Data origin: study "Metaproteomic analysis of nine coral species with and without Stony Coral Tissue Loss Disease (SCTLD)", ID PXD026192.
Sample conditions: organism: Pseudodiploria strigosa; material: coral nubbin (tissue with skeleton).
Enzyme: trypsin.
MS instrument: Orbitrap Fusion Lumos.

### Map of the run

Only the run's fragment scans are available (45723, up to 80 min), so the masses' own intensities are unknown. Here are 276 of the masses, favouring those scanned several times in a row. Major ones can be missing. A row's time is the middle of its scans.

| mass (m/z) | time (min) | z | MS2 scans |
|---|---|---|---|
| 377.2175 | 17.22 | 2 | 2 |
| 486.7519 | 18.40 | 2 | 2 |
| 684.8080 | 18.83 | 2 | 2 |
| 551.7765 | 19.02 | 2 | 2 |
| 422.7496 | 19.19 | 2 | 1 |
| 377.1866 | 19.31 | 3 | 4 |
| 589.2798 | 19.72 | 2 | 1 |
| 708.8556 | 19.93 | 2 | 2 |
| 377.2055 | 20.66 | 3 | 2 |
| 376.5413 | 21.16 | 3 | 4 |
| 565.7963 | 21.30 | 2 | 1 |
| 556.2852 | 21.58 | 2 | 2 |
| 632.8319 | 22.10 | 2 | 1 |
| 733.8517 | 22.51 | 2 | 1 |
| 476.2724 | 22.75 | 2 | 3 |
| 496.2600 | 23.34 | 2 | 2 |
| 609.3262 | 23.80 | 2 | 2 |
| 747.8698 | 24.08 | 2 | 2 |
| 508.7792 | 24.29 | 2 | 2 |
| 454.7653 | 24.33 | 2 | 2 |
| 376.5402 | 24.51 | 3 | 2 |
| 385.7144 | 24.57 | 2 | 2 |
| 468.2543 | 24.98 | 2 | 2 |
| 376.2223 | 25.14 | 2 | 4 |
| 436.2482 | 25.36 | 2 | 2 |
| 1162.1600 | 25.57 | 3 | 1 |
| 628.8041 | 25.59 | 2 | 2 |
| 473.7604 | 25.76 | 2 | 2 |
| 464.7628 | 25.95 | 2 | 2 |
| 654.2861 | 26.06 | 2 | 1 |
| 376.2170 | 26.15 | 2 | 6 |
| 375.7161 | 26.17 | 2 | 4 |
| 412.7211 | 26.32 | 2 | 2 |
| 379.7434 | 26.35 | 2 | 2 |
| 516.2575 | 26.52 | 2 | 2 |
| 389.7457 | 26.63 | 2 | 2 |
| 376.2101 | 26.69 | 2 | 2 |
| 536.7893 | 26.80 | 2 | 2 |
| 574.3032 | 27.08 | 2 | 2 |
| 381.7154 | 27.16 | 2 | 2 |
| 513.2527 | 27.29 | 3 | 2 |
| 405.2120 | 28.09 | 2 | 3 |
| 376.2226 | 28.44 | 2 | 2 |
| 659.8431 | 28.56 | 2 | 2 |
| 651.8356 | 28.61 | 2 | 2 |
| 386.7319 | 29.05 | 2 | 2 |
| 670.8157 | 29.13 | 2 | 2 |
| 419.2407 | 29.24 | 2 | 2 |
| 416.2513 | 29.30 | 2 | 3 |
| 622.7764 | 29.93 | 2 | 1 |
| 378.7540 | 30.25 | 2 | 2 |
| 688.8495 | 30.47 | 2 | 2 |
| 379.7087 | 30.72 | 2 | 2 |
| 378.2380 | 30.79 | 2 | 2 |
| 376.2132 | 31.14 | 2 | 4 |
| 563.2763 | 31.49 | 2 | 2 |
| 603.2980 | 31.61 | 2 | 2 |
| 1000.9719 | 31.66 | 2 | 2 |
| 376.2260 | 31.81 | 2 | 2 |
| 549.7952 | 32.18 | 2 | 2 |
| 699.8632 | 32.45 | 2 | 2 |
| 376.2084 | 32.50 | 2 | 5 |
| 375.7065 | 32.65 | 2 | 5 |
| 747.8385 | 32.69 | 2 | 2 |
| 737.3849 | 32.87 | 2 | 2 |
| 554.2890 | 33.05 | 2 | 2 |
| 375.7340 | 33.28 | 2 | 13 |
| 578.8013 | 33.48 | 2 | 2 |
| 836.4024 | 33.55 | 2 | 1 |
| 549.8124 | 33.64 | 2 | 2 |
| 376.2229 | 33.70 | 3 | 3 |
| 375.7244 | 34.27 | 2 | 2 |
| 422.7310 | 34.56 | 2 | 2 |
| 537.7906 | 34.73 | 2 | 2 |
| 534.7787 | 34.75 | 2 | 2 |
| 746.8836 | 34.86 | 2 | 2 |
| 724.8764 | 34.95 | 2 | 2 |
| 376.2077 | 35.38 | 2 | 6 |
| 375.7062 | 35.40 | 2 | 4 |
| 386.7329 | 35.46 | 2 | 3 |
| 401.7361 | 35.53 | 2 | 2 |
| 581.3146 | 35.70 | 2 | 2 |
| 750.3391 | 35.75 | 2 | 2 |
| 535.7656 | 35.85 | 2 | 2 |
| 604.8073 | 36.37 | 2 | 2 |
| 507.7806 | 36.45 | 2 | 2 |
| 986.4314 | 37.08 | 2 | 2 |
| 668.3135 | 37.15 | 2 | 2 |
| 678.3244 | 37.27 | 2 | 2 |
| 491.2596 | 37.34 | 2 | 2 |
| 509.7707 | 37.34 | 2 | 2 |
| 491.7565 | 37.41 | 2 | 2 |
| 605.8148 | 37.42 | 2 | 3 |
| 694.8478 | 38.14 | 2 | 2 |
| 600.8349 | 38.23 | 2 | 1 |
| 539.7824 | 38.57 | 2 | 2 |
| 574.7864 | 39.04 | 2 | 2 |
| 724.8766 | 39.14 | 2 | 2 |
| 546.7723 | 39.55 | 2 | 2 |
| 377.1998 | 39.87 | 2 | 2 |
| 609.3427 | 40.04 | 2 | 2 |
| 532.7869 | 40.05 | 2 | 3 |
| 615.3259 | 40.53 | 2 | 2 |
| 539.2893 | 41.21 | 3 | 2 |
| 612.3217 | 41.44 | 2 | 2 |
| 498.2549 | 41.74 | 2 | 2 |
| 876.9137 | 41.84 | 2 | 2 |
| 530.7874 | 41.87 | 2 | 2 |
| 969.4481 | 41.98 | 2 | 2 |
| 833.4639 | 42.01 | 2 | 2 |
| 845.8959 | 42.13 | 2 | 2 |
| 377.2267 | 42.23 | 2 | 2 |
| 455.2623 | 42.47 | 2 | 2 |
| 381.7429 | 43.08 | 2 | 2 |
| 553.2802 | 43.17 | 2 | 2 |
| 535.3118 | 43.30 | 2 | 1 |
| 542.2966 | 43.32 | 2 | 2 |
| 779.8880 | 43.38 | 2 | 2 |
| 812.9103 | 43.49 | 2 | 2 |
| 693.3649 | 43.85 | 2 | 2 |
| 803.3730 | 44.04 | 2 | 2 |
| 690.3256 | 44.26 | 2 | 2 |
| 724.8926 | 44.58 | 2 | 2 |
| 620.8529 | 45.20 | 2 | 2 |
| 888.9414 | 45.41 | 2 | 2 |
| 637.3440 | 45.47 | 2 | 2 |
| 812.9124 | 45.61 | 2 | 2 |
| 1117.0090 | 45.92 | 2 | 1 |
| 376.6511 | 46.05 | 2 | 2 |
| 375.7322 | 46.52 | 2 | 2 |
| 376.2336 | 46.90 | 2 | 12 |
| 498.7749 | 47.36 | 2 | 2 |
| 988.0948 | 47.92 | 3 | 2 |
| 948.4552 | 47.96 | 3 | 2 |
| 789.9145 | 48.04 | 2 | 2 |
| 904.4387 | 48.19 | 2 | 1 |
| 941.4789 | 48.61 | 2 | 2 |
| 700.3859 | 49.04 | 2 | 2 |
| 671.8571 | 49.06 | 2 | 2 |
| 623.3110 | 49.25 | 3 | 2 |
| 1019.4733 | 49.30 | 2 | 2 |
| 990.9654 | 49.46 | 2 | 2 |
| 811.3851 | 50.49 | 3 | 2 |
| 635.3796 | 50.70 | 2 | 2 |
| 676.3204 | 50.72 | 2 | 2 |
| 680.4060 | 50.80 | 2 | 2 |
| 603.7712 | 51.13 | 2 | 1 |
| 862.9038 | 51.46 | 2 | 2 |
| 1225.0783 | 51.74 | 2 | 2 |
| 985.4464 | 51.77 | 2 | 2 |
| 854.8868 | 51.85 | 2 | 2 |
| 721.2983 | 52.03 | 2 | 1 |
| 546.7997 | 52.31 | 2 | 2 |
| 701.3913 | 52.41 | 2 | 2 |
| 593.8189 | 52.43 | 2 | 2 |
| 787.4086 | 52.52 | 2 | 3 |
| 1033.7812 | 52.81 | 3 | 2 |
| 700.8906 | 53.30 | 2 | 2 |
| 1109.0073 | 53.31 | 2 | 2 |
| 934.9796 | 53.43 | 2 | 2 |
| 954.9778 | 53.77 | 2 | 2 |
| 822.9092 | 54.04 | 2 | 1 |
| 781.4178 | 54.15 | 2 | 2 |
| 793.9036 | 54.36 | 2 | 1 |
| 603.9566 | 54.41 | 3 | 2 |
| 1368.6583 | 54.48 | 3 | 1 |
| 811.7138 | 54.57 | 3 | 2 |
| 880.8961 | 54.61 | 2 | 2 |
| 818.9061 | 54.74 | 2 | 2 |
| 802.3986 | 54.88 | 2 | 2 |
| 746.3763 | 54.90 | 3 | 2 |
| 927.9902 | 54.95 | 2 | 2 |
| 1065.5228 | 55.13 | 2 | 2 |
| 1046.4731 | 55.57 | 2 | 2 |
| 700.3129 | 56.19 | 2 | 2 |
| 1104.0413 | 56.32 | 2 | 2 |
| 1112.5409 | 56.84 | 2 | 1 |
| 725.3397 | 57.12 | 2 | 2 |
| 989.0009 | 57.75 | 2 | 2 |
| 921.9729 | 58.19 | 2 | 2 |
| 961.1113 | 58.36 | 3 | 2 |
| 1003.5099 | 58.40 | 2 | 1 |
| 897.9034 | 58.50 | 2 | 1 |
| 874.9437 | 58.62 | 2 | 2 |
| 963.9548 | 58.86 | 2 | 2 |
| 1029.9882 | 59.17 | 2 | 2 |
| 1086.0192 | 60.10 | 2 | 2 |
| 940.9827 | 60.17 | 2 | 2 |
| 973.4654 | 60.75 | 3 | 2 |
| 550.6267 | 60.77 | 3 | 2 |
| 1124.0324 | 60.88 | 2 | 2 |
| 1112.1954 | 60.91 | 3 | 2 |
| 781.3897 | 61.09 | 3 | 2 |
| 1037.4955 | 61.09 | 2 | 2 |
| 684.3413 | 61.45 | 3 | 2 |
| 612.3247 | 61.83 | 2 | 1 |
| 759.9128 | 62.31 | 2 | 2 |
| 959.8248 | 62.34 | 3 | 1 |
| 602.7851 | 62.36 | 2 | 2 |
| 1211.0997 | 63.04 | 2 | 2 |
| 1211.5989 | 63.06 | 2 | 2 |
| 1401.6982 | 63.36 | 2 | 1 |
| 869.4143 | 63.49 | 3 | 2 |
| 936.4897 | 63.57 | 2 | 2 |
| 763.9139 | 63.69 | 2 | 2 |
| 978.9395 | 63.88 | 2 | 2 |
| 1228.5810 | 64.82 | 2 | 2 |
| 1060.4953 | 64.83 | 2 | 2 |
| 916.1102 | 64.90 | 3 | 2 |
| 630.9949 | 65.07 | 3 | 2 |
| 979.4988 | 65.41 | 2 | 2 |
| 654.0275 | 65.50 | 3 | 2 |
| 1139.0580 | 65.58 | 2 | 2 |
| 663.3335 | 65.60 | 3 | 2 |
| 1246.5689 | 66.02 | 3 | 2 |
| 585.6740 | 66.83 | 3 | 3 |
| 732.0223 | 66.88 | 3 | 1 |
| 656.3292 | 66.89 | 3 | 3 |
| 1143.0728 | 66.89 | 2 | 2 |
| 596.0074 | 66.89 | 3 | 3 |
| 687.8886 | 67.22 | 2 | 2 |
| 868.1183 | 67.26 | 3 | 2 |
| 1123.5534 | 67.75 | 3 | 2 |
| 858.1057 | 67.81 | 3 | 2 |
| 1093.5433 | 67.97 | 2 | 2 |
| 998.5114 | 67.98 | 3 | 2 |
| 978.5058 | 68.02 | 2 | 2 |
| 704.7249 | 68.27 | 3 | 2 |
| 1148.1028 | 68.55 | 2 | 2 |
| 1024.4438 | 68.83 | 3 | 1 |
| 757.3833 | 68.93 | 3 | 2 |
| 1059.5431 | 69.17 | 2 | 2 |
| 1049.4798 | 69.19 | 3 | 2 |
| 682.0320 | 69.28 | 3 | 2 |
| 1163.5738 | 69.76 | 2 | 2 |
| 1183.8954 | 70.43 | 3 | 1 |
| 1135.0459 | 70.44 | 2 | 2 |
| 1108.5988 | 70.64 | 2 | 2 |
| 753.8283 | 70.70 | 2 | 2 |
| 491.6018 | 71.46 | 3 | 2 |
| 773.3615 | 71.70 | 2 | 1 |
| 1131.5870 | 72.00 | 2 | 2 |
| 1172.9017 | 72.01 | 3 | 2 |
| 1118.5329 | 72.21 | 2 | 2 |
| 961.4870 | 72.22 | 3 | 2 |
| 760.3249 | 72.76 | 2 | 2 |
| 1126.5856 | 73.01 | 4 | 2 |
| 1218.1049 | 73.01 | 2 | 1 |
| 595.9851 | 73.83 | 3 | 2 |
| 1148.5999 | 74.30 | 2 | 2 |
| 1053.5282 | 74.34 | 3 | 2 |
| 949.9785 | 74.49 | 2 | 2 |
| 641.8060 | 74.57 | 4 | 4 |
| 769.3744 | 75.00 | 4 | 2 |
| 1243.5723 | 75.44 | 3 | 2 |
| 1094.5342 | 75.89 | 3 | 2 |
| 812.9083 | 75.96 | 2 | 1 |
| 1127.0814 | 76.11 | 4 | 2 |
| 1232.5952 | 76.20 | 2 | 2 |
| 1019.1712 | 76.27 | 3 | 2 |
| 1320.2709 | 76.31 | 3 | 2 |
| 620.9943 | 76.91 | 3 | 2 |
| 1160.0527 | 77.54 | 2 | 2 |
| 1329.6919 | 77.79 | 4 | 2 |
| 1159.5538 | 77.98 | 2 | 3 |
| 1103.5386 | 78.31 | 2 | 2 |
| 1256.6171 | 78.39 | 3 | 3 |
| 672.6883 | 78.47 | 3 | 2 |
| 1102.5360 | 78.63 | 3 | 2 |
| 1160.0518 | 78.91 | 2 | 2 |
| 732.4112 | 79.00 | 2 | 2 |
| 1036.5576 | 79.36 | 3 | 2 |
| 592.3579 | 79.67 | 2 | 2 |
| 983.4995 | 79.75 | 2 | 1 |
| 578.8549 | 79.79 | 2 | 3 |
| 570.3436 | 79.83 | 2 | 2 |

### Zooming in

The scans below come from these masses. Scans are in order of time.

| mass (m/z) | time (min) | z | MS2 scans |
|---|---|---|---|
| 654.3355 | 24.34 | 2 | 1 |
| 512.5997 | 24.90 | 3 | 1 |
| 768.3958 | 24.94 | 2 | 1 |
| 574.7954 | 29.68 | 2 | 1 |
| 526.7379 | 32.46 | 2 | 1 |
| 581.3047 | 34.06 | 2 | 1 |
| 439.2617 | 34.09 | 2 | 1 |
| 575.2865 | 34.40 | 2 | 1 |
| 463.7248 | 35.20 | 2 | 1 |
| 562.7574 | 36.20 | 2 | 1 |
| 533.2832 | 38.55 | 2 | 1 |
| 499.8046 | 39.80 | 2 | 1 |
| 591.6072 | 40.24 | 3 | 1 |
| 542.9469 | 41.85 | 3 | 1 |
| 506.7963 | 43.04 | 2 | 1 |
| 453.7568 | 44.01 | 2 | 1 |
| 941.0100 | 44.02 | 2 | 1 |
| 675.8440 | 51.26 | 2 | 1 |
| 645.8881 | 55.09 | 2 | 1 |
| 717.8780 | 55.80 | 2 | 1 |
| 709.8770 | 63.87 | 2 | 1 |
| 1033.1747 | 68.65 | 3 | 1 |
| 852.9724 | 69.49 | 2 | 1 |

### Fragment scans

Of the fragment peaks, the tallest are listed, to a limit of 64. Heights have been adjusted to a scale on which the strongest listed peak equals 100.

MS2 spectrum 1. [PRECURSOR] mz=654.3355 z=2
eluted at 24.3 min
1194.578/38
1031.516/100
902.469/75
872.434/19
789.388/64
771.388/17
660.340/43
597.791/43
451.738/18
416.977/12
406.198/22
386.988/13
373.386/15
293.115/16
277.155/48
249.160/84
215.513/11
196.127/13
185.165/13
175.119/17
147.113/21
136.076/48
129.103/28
Marked peaks: y1 (175.12), y5 (660.34), y6 (789.39), y7 (902.47), y7 2+ (451.74), y8 (1031.52), y9 (1194.58), y9 2+ (597.79), b2 (277.16), b3 (406.20), a2 (249.16), internal YE (293.12), Y immonium (136.08)
Match: IYELENENKR (confidence 95%)

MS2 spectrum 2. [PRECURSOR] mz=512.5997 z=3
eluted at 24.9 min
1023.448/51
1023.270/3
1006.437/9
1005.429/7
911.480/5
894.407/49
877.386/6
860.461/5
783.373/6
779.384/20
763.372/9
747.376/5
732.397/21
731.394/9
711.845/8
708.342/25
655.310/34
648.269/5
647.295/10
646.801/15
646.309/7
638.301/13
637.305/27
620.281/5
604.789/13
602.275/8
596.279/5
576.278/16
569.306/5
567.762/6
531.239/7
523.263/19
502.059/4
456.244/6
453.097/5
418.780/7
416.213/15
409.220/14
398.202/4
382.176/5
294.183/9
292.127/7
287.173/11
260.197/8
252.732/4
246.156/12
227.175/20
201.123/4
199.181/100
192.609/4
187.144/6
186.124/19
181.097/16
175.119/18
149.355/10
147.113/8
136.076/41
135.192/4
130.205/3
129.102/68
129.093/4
Marked peaks: y1 (175.12), y2 (246.16), y3 (409.22), y4 (523.26), y5 (637.31), y6 (708.34), y7 (779.38), y8 (894.41), y9 (1023.45), y10 2+ (576.28), y11 2+ (604.79), y12 2+ (655.31), b2 (227.18), y5-NH3 (620.28), y8-NH3 (877.39), y10-NH3 2+ (567.76), y11-NH3 2+ (596.28), y12-H2O 2+ (646.31), y12-NH3 2+ (646.80), a2 (199.18), internal GK (186.12), internal TGK (287.17), internal TGKE (416.21), Y immonium (136.08)
Match: LITGKEDAANNYAR (confidence 65%) / LLTGKEDAANNYAR (confidence 35%)
The I/L forms fit the peaks equally well.

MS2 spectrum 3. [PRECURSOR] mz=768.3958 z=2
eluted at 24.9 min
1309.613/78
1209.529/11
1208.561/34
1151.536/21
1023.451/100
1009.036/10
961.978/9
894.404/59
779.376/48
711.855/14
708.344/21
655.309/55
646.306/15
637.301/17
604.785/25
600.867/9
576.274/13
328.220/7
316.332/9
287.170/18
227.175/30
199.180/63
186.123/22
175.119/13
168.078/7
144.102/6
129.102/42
Marked peaks: y1 (175.12), y5 (637.30), y6 (708.34), y7 (779.38), y8 (894.40), y9 (1023.45), y10 (1151.54), y10 2+ (576.27), y11 (1208.56), y11 2+ (604.79), y12 (1309.61), y12 2+ (655.31), y13 2+ (711.86), b2 (227.18), b3 (328.22), y12-H2O 2+ (646.31), a2 (199.18), internal GK (186.12), internal TGK (287.17)
Match: LITGKEDAANNYAR (confidence 65%) / LLTGKEDAANNYAR (confidence 35%)
The I/L forms fit the peaks equally well.

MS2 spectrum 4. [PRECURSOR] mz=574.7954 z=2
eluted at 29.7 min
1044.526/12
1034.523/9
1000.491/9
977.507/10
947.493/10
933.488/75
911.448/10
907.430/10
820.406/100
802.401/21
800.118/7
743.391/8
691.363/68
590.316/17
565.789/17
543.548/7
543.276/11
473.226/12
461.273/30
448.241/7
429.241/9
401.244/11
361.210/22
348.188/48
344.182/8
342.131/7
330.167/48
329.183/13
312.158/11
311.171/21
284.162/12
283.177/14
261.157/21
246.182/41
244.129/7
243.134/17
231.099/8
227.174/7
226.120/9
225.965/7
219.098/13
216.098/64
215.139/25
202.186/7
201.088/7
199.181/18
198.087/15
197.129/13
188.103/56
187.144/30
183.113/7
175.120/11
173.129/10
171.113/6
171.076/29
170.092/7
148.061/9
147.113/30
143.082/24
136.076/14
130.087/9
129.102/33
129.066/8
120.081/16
Marked peaks: y1 (147.11), y2 (261.16), y3 (348.19), y4 (461.27), y5 (590.32), y6 (691.36), y7 (820.41), y8 (933.49), b2 (216.10), b3 (329.18), y1-H2O (129.10), y1-NH3 (130.09), y2-NH3 (244.13), y7-H2O (802.40), b2-H2O (198.09), b3-H2O (311.17), b3-NH3 (312.16), a2 (188.10), p-H2O 2+ (565.79), internal TL-CO (187.14), internal TL-H2O (197.13), internal TL (215.14), internal ET (231.10), internal LE (243.13), internal ELS (330.17), internal TLE (344.18), internal LETE (473.23)
Match: NTLETELSNK (confidence 99%)

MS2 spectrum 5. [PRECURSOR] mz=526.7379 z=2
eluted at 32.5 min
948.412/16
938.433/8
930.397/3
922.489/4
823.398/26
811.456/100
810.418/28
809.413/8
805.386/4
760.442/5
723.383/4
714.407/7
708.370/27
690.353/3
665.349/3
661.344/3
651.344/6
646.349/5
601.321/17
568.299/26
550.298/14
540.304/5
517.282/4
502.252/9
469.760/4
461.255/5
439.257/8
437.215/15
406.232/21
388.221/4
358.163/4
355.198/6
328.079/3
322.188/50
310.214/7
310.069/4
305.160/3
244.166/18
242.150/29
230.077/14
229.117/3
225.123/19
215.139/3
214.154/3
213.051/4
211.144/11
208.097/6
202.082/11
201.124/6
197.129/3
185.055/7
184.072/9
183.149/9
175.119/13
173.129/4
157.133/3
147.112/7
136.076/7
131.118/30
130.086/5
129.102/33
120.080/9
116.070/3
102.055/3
Marked peaks: y1 (175.12), y2 (322.19), y3 (437.22), y4 (550.30), y5 (651.34), y6 (708.37), y7 (823.40), y8 (938.43), b2 (230.08), y2-NH3 (305.16), y6-H2O (690.35), y7-H2O (805.39), b2-NH3 (213.05), b3-NH3 (328.08), a2 (202.08), F immonium (120.08)
Match: NDDGTIDFR (confidence 99%)

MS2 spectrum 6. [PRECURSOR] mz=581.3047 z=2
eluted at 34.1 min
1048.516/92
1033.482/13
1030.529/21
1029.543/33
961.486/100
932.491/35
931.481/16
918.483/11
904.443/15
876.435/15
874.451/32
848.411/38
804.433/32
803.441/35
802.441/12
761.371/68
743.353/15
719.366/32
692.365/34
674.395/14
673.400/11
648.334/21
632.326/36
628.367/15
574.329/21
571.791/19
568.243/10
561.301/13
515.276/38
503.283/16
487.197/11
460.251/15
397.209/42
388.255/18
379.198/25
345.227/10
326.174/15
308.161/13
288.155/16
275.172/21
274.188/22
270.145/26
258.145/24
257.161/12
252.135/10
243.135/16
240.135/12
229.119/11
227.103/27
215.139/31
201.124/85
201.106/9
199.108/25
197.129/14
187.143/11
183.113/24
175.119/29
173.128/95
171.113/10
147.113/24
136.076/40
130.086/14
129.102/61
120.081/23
Marked peaks: y1 (147.11), y2 (275.17), y3 (388.26), y4 (503.28), y5 (632.33), y6 (761.37), y7 (874.45), y8 (961.49), y9 (1048.52), b2 (201.12), b3 (288.16), y1-H2O (129.10), y1-NH3 (130.09), y2-H2O (257.16), y2-NH3 (258.15), y6-H2O (743.35), b2-H2O (183.11), b3-H2O (270.15), a2 (173.13), internal LE-CO (215.14), internal DL (229.12), internal LE (243.14)
Match: ISSLEEDLQK (confidence 99%)

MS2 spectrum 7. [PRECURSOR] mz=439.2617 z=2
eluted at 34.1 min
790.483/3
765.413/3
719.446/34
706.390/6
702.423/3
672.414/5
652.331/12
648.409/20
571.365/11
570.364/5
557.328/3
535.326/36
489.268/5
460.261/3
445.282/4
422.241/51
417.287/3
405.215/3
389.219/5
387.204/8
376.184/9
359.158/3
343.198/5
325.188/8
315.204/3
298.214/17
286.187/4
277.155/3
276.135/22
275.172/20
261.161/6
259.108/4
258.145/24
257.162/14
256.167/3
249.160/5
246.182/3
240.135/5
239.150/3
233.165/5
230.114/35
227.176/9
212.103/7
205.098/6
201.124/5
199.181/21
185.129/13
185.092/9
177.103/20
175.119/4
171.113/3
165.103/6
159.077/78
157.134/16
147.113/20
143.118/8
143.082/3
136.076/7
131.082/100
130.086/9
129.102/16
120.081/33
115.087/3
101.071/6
Marked peaks: y1 (147.11), y2 (275.17), y3 (422.24), y4 (535.33), y5 (648.41), y6 (719.45), y7 (790.48), b2 (159.08), b3 (230.11), b4 (343.20), y1-H2O (129.10), y1-NH3 (130.09), y2-H2O (257.16), y2-NH3 (258.15), y3-NH3 (405.22), y6-NH3 (702.42), b3-H2O (212.10), b4-H2O (325.19), a2 (131.08), a4 (315.20), internal AA-CO (115.09), internal AA (143.08), internal AL-CO (157.13), internal AL (185.13), internal LI-CO (199.18), internal LI (227.18), internal IF-CO (233.17), internal AAL (256.17), internal IF (261.16), internal FQ (276.14), internal ALI (298.21), internal IFQ (389.22), internal ALIF (445.28), Q immonium (101.07), F immonium (120.08)
Match: SAALIFQK (confidence 99%)

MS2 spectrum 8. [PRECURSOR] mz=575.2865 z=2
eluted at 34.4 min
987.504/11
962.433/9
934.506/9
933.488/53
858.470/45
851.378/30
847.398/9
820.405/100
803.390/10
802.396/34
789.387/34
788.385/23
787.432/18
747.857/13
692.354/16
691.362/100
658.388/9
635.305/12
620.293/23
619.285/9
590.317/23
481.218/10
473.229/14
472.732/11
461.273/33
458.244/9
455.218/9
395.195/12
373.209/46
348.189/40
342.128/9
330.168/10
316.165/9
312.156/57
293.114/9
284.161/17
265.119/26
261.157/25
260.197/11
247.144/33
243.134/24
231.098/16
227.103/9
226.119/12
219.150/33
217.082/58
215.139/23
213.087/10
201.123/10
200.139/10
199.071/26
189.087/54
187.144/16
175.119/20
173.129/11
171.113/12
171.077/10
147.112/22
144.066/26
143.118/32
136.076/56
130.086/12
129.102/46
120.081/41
Relative to scan 4, the neutral mass is about 0.98 Da heavier. Shared peaks include that scan's y1, y2, y3, y4, y5, y6, y7 and y8. Moved by the same mass: that scan's b2 to 217.08, b3 to 330.17.
Marked peaks: y1 (147.11), y2 (261.16), y3 (348.19), y4 (461.27), y5 (590.32), y6 (691.36), y7 (820.41), y8 (933.49), b2 (217.08), b3 (330.17), y1-H2O (129.10), y1-NH3 (130.09), y7-NH3 (803.39), y8-H2O 2+ (458.24), b2-H2O (199.07), b3-H2O (312.16), a2 (189.09), internal LS-CO (173.13), internal TL-CO (187.14), internal LS (201.12), internal ET-H2O (213.09), internal TL (215.14), internal ET (231.10), internal LE (243.13), internal LETE (473.23)
Match: N(deam)TLETELSNK (confidence 98%)

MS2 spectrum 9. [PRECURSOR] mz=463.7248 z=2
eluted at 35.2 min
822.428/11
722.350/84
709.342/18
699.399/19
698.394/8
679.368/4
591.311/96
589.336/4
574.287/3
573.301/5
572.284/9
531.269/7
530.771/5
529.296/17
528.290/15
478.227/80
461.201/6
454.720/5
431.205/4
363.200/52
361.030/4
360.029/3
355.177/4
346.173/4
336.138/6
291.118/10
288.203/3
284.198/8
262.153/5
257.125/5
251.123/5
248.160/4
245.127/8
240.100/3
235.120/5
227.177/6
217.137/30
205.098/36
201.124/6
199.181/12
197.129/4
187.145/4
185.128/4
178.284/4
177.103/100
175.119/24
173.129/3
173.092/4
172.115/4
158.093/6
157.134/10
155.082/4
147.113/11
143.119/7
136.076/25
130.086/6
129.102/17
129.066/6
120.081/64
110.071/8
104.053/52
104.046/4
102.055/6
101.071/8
Marked peaks: y1 (175.12), y2 (262.15), y3 (363.20), y4 (478.23), y5 (591.31), y6 (722.35), b2 (205.10), b3 (336.14), y1-NH3 (158.09), y2-NH3 (245.13), y3-NH3 (346.17), y4-NH3 (461.20), y5-H2O (573.30), y5-NH3 (574.29), a2 (177.10), p-H2O 2+ (454.72), M immonium (104.05), F immonium (120.08)
Match: GFMIDTSR (confidence 99%)

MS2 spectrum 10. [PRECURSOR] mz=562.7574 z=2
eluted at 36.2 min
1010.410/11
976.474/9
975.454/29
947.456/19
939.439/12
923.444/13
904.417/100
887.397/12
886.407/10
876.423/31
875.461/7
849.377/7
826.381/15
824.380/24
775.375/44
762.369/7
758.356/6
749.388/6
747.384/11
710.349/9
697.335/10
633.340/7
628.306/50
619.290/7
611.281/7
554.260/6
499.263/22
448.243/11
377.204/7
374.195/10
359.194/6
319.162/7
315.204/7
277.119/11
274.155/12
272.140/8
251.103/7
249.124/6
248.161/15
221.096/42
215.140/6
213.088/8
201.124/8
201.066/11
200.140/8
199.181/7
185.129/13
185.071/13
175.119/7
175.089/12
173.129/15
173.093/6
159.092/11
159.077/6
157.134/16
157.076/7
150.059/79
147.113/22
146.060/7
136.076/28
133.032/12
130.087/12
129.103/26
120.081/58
Marked peaks: y1 (150.06), y2 (221.10), b4 (499.26), b5 (628.31), b6 (775.38), b7 (904.42), b8 (975.45), b5-NH3 (611.28), b6-NH3 (758.36), b7-H2O (886.41), b7-NH3 (887.40), a6 (747.38), a7 (876.42), a8 (947.46), internal EF-CO (249.12), internal EF (277.12), F immonium (120.08)
Match: QRVDEFEAM (confidence 99%)

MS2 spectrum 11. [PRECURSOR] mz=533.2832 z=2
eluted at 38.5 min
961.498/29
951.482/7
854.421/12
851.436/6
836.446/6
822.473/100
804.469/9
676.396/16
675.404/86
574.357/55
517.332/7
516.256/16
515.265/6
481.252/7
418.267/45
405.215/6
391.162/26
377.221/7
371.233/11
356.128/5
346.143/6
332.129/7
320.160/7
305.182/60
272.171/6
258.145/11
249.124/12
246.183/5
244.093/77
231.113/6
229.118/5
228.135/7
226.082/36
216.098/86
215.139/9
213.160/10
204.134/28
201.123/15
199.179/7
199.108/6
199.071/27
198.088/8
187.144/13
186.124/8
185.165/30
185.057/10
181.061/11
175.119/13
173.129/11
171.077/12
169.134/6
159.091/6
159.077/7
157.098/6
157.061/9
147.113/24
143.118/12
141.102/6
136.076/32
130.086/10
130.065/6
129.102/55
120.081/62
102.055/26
Marked peaks: y1 (147.11), y2 (204.13), y3 (305.18), y4 (418.27), y5 (517.33), y6 (574.36), y7 (675.40), y8 (822.47), b2 (244.09), b3 (391.16), y1-H2O (129.10), y1-NH3 (130.09), y2-H2O (186.12), y8-H2O (804.47), b2-H2O (226.08), a2 (216.10), internal GV (157.10), internal TG (159.08), internal VL-CO (185.17), internal LT-CO (187.14), internal VL (213.16), internal LT (215.14), internal FT-H2O (231.11), internal FT (249.12), internal TGV (258.15), internal FTGV (405.22), E immonium (102.06), F immonium (120.08)
Match: NEFTGVLTGK (confidence 99%)

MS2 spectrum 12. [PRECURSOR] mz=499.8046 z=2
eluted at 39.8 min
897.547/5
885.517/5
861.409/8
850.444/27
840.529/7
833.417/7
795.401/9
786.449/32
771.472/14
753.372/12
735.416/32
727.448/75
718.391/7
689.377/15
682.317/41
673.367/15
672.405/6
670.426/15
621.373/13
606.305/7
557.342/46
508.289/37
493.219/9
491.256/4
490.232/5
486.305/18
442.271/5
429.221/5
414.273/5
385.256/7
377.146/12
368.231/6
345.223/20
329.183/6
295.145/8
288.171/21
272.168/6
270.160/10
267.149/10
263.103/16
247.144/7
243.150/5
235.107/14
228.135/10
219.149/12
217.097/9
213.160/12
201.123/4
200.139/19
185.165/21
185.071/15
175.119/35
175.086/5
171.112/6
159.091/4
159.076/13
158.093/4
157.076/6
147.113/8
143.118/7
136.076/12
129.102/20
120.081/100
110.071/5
Marked peaks: y1 (175.12), y3 (385.26), y4 (486.31), y5 (557.34), y6 (670.43), y7 (727.45), y8 (840.53), y9 (897.55), b2 (159.08), b4 (329.18), b5 (442.27), y1-NH3 (158.09), y3-NH3 (368.23), a5 (414.27), internal GLG (228.14)
Match: TGLGLATPLR (confidence 99%)
Probably mixed in: FDNLYGIR (2+, m/z 499.26): b2 (263.10), y3 (345.22), b3 (377.15), b4 (490.23), y4 (508.29), y5 (621.37), y6 (735.42), y7 (850.44)

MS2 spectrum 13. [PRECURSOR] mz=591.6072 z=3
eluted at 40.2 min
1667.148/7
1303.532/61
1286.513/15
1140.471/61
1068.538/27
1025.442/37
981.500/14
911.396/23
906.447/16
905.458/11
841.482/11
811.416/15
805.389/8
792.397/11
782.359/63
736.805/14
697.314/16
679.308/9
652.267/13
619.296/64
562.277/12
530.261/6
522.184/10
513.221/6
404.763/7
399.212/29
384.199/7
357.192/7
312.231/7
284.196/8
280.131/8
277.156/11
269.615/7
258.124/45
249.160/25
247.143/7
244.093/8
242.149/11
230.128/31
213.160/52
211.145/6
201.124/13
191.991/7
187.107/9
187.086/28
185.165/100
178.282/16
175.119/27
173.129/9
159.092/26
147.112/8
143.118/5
Marked peaks: y1 (175.12), y3 (399.21), y4 (562.28), y5 (619.30), y6 (782.36), y7 (911.40), y8 (1025.44), y8 2+ (513.22), y9 (1140.47), y10 (1303.53), y10 2+ (652.27), b2 (213.16), b3 (284.20), y10-NH3 (1286.51), y11-NH3 2+ (736.81), a2 (185.17), internal AW-CO (230.13), internal NE (244.09), internal AW (258.12), internal VAW (357.19), internal YDNE (522.18), W immonium (159.09)
Match: LVAWYDNEYGYSHR (confidence 99%)

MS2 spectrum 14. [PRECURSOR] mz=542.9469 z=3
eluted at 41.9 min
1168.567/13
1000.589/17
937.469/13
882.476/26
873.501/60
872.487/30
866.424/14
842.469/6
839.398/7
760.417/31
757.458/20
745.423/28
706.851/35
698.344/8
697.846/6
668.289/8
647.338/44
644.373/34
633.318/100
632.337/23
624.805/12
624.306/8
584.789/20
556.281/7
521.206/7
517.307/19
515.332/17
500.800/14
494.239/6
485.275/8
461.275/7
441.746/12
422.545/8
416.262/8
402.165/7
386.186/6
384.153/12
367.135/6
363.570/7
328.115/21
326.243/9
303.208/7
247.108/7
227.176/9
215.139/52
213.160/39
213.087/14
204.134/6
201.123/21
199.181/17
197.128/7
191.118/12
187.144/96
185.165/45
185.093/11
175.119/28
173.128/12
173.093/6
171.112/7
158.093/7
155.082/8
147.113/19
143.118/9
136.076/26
Marked peaks: y1 (175.12), y4 (517.31), y5 (632.34), y6 (745.42), y7 (882.48), y7 2+ (441.75), y9 2+ (556.28), y10 (1168.57), y10 2+ (584.79), y11 2+ (633.32), y11 3+ (422.55), y12 2+ (706.85), b2 (215.14), y1-NH3 (158.09), y11-H2O 2+ (624.31), y11-NH3 2+ (624.81), y12-H2O 2+ (697.85), y12-NH3 2+ (698.34), b2-H2O (197.13), a2 (187.14), internal PG (155.08), internal NDH (367.14), internal PGND (384.15), internal HIDQ (494.24)
Match: TLFPGNDHIDQLTR (confidence 99%)
Probably mixed in: LVLLGESAVGK (2+, m/z 543.33): y1 (147.11), y2 (204.13), b2 (213.16), b3 (326.24), y5 (461.28), y7 (647.34), y8 (760.42), y9 (873.50)

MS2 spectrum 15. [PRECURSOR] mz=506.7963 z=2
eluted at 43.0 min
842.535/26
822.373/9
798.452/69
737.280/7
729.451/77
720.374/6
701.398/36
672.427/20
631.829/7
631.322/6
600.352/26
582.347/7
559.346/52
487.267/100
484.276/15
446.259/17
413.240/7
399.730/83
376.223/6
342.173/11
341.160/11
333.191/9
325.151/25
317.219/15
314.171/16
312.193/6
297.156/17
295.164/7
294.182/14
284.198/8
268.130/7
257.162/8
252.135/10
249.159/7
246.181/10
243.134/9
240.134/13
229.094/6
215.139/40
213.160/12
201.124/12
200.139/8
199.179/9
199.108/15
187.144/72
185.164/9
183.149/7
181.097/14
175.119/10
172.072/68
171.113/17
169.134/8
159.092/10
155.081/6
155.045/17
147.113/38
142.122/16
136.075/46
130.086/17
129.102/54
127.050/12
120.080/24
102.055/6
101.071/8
Marked peaks: y1 (147.11), y2 (333.19), y4 (487.27), y5 (600.35), y6 (701.40), y7 (798.45), y7 2+ (399.73), b2 (215.14), b3 (312.19), b4 (413.24), y1-H2O (129.10), y1-NH3 (130.09), b3-H2O (294.18), a2 (187.14), a3 (284.20), internal PG (155.08), internal TP-CO (171.11), internal TP-H2O (181.10), internal TP (199.11), internal PGW (341.16), W immonium (159.09)
Match: ITPTIPGWK (confidence 99%)

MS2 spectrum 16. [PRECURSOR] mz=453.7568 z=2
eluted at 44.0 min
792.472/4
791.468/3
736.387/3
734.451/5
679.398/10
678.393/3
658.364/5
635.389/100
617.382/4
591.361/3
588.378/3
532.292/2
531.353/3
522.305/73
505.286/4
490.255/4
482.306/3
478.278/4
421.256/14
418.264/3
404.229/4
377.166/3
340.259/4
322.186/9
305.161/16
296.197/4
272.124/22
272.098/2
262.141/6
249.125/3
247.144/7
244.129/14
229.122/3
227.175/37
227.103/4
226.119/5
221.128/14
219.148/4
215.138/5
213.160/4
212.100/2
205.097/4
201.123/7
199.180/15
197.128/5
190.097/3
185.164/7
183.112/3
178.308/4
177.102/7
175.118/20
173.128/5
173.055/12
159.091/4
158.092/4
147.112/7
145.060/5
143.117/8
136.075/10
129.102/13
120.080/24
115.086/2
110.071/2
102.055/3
Marked peaks: y1 (175.12), y2 (322.19), y4 (522.31), y5 (635.39), y6 (734.45), y7 (791.47), b2 (173.06), b3 (272.12), y1-NH3 (158.09), y2-NH3 (305.16), y4-NH3 (505.29), y5-H2O (617.38), a2 (145.06), a3 (244.13), internal LS-CO (173.13), internal LS-H2O (183.11), internal VL-CO (185.16), internal LS (201.12), internal VL (213.16), F immonium (120.08)
Match: DGVLSLFR (confidence 99%)

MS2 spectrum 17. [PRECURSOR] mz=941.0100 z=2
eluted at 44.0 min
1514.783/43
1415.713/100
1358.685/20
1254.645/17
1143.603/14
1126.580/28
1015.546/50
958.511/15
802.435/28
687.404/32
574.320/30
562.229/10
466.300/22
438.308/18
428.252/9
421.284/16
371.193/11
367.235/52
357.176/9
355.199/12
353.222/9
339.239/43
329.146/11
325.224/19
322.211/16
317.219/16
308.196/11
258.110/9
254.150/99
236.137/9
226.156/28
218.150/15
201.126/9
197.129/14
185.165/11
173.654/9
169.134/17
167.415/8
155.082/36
Marked peaks: y2 (218.15), y3 (317.22), y5 (574.32), y6 (687.40), y7 (802.44), y10 (1015.55), y11 (1143.60), y13 (1358.69), y14 (1415.71), y15 (1514.78), b2 (155.08), b3 (254.15), b4 (367.24), b5 (466.30), y2-NH3 (201.13), y4-NH3 (428.25), y11-NH3 (1126.58), y12-NH3 (1254.65), b3-H2O (236.14), a3 (226.16), a4 (339.24), a5 (438.31), internal PV-CO (169.13), internal PV (197.13), internal EQ (258.11), internal GGVD (329.15), internal EQV (357.18), internal IEQ (371.19)
Match: GPVLVGSQQGGVDIEQVAK (confidence 99%)

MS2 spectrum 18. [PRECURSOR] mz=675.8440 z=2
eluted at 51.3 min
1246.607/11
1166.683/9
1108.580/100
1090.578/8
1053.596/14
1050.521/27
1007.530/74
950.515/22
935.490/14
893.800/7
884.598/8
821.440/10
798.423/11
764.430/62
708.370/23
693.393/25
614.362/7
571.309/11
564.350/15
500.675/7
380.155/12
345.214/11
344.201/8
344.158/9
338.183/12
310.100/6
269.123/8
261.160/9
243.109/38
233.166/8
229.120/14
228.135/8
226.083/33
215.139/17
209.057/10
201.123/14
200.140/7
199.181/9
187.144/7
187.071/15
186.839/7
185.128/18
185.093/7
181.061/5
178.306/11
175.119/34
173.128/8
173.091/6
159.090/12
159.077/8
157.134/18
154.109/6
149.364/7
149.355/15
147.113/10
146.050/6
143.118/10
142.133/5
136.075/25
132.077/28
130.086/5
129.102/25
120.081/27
Marked peaks: y1 (175.12), y2 (338.18), y4 (564.35), y5 (693.39), y6 (764.43), y7 (950.52), y8 (1007.53), y9 (1108.58), b2 (243.11), b3 (344.16), y9-H2O (1090.58), b2-NH3 (226.08), internal TG (159.08), Y immonium (136.08), W immonium (159.09)
Match: NQTGWAELLYR (confidence 99%)

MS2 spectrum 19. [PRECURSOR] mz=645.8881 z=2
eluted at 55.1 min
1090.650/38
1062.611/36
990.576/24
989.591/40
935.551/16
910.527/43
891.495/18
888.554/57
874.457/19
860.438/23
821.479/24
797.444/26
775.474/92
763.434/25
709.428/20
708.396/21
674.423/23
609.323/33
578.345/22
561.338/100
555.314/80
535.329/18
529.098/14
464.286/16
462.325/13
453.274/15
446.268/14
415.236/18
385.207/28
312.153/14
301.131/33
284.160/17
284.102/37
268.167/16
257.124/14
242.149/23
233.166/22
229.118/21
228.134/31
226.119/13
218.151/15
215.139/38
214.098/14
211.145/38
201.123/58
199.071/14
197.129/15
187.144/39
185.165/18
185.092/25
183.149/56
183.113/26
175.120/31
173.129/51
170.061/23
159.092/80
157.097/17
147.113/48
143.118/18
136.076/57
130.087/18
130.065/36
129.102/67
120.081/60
Marked peaks: y1 (147.11), y4 (464.29), y5 (561.34), y6 (674.42), y7 (775.47), y8 (888.55), y10 (1090.65), b2 (201.12), y1-H2O (129.10), y1-NH3 (130.09), b2-H2O (183.11), b3-H2O (284.16), b4-H2O (385.21), a2 (173.13), internal LPFG (415.24), F immonium (120.08)
Match: VTTTITLPFGIK (confidence 99%)

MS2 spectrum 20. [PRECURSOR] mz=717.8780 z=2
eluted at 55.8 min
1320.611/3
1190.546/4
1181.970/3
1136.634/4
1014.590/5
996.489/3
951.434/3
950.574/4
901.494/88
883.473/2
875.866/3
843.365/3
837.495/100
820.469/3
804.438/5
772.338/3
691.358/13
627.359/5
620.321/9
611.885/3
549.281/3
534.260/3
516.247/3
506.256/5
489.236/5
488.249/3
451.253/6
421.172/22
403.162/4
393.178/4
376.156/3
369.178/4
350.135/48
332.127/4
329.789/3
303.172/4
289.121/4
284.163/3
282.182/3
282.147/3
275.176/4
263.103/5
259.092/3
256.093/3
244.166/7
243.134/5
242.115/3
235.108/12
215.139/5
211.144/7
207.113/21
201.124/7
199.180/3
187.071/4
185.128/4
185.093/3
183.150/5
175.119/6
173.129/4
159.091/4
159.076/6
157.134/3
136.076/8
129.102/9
Marked peaks: y1 (175.12), y4 (549.28), y5 (620.32), y6 (691.36), y7 (804.44), y8 (901.49), y8 2+ (451.25), b2 (235.11), b3 (350.14), b4 (421.17), b5 (534.26), y6-CH4SO (627.36), y8-CH4SO (837.50), y9-CH4SO (950.57), b3-H2O (332.13), b4-H2O (403.16), b5-H2O (516.25), a2 (207.11), a4 (393.18), internal AL-CO (157.13), internal DA-CO (159.08), internal LP-CO (183.15), internal AL (185.13), internal DA (187.07), internal LP (211.14), internal FD (263.10), internal ALP (282.18)
Match: SFDALPLAALM(ox)NR (confidence 99%)

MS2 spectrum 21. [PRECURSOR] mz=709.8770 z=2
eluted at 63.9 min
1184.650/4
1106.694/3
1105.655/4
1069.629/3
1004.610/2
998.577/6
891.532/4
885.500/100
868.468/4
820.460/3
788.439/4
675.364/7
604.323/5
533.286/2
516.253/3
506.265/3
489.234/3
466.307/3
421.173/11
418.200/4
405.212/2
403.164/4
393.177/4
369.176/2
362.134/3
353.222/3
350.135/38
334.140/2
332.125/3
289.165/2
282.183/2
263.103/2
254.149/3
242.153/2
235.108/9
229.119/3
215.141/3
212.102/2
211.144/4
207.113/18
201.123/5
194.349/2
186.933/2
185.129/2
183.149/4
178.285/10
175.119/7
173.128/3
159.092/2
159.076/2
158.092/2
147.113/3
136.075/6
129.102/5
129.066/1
Compared with scan 20, the neutral mass is about 16.00 Da lighter. Shared peaks include that scan's b2, b3, b4 and y1. Shifted by that mass: scan 20's y4 to 533.29, y5 to 604.32, y6 to 675.36, y7 to 788.44, y8 to 885.50.
Marked peaks: y1 (175.12), y2 (289.17), y4 (533.29), y5 (604.32), y6 (675.36), y7 (788.44), y8 (885.50), y9 (998.58), y10 (1069.63), y11 (1184.65), b2 (235.11), b3 (350.14), b4 (421.17), y1-NH3 (158.09), b3-H2O (332.13), b4-H2O (403.16), b5-H2O (516.25), b9-H2O (868.47), a2 (207.11), a4 (393.18), internal LP-CO (183.15), internal AL (185.13), internal LP (211.14), internal FD (263.10), internal ALP (282.18), internal FDA (334.14), internal PLAA (353.22)
Match: SFDALPLAALMNR (confidence 99%)

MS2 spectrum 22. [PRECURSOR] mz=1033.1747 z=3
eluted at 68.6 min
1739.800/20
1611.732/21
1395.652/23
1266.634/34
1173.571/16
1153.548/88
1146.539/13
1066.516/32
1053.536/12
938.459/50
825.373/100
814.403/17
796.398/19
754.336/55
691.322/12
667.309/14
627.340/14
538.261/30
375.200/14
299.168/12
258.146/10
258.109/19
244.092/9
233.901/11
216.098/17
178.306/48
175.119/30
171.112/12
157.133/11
Marked peaks: y1 (175.12), y3 (375.20), y4 (538.26), y5 (667.31), y6 (754.34), y7 (825.37), y8 (938.46), y9 (1066.52), y10 (1153.55), y11 (1266.63), y14 (1611.73), y15 (1739.80), b3 (258.11), b9-H2O (814.40), internal GL (171.11), internal QS (216.10), internal TVG (258.15)
Match: EGALSSSTVGSIVGLQSEEISQIASEYAER (confidence 90%)

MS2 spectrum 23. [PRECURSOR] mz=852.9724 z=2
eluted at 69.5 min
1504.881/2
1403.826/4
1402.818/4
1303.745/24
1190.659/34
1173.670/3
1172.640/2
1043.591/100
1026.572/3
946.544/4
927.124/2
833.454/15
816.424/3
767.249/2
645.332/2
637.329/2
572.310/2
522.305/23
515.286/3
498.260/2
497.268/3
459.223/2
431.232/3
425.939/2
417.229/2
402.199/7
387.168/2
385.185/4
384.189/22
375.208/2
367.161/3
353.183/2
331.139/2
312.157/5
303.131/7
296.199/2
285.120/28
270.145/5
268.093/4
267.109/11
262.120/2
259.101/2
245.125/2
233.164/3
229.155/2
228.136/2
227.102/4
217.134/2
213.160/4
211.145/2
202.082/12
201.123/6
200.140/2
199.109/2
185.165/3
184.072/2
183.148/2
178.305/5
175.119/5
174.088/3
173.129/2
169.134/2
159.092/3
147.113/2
Marked peaks: y1 (175.12), y4 (522.31), y5 (637.33), y7 (833.45), y7 2+ (417.23), y8 (946.54), y9 (1043.59), y10 (1190.66), y11 (1303.75), y12 (1402.82), b2 (202.08), b3 (303.13), b4 (402.20), b5 (515.29), y2-NH3 (245.13), y7-NH3 (816.42), y9-NH3 (1026.57), y10-H2O (1172.64), b2-H2O (184.07), b3-H2O (285.12), b4-H2O (384.19), b5-H2O (497.27), b5-NH3 (498.26), b6-NH3 (645.33), a2 (174.09), internal TV-CO (173.13), internal PL-CO (183.15), internal VI-CO (185.17), internal TV (201.12), internal PL (211.15), internal VI (213.16), internal PVN(deam) (312.16), internal PVN(deam)F (459.22), internal PVN(deam)FL (572.31), y12 13C (1403.83)
Match: NSTVIFPLPVN(deam)FLSR (confidence 99%)

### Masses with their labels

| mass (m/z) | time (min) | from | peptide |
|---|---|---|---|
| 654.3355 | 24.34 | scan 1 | IYELENENKR |
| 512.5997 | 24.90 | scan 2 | LITGKEDAANNYAR (I or L uncertain) |
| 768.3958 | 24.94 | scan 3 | LITGKEDAANNYAR (I or L uncertain) |
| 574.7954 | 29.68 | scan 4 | NTLETELSNK |
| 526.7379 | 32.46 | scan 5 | NDDGTIDFR |
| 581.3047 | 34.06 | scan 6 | ISSLEEDLQK |
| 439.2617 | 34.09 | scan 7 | SAALIFQK |
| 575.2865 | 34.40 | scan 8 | N(deam)TLETELSNK |
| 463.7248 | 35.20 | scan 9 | GFMIDTSR |
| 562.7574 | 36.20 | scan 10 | QRVDEFEAM |
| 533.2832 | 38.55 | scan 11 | NEFTGVLTGK |
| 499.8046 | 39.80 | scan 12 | TGLGLATPLR |
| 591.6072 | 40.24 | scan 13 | LVAWYDNEYGYSHR |
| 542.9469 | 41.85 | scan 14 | TLFPGNDHIDQLTR |
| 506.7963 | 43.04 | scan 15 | ITPTIPGWK |
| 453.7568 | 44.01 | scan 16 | DGVLSLFR |
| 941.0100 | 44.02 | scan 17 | GPVLVGSQQGGVDIEQVAK |
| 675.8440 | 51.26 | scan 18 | NQTGWAELLYR |
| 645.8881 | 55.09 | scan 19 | VTTTITLPFGIK |
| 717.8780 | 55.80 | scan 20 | SFDALPLAALM(ox)NR |
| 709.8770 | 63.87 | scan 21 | SFDALPLAALMNR |
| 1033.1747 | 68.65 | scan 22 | EGALSSSTVGSIVGLQSEEISQIASEYAER |
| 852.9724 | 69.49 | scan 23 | NSTVIFPLPVN(deam)FLSR |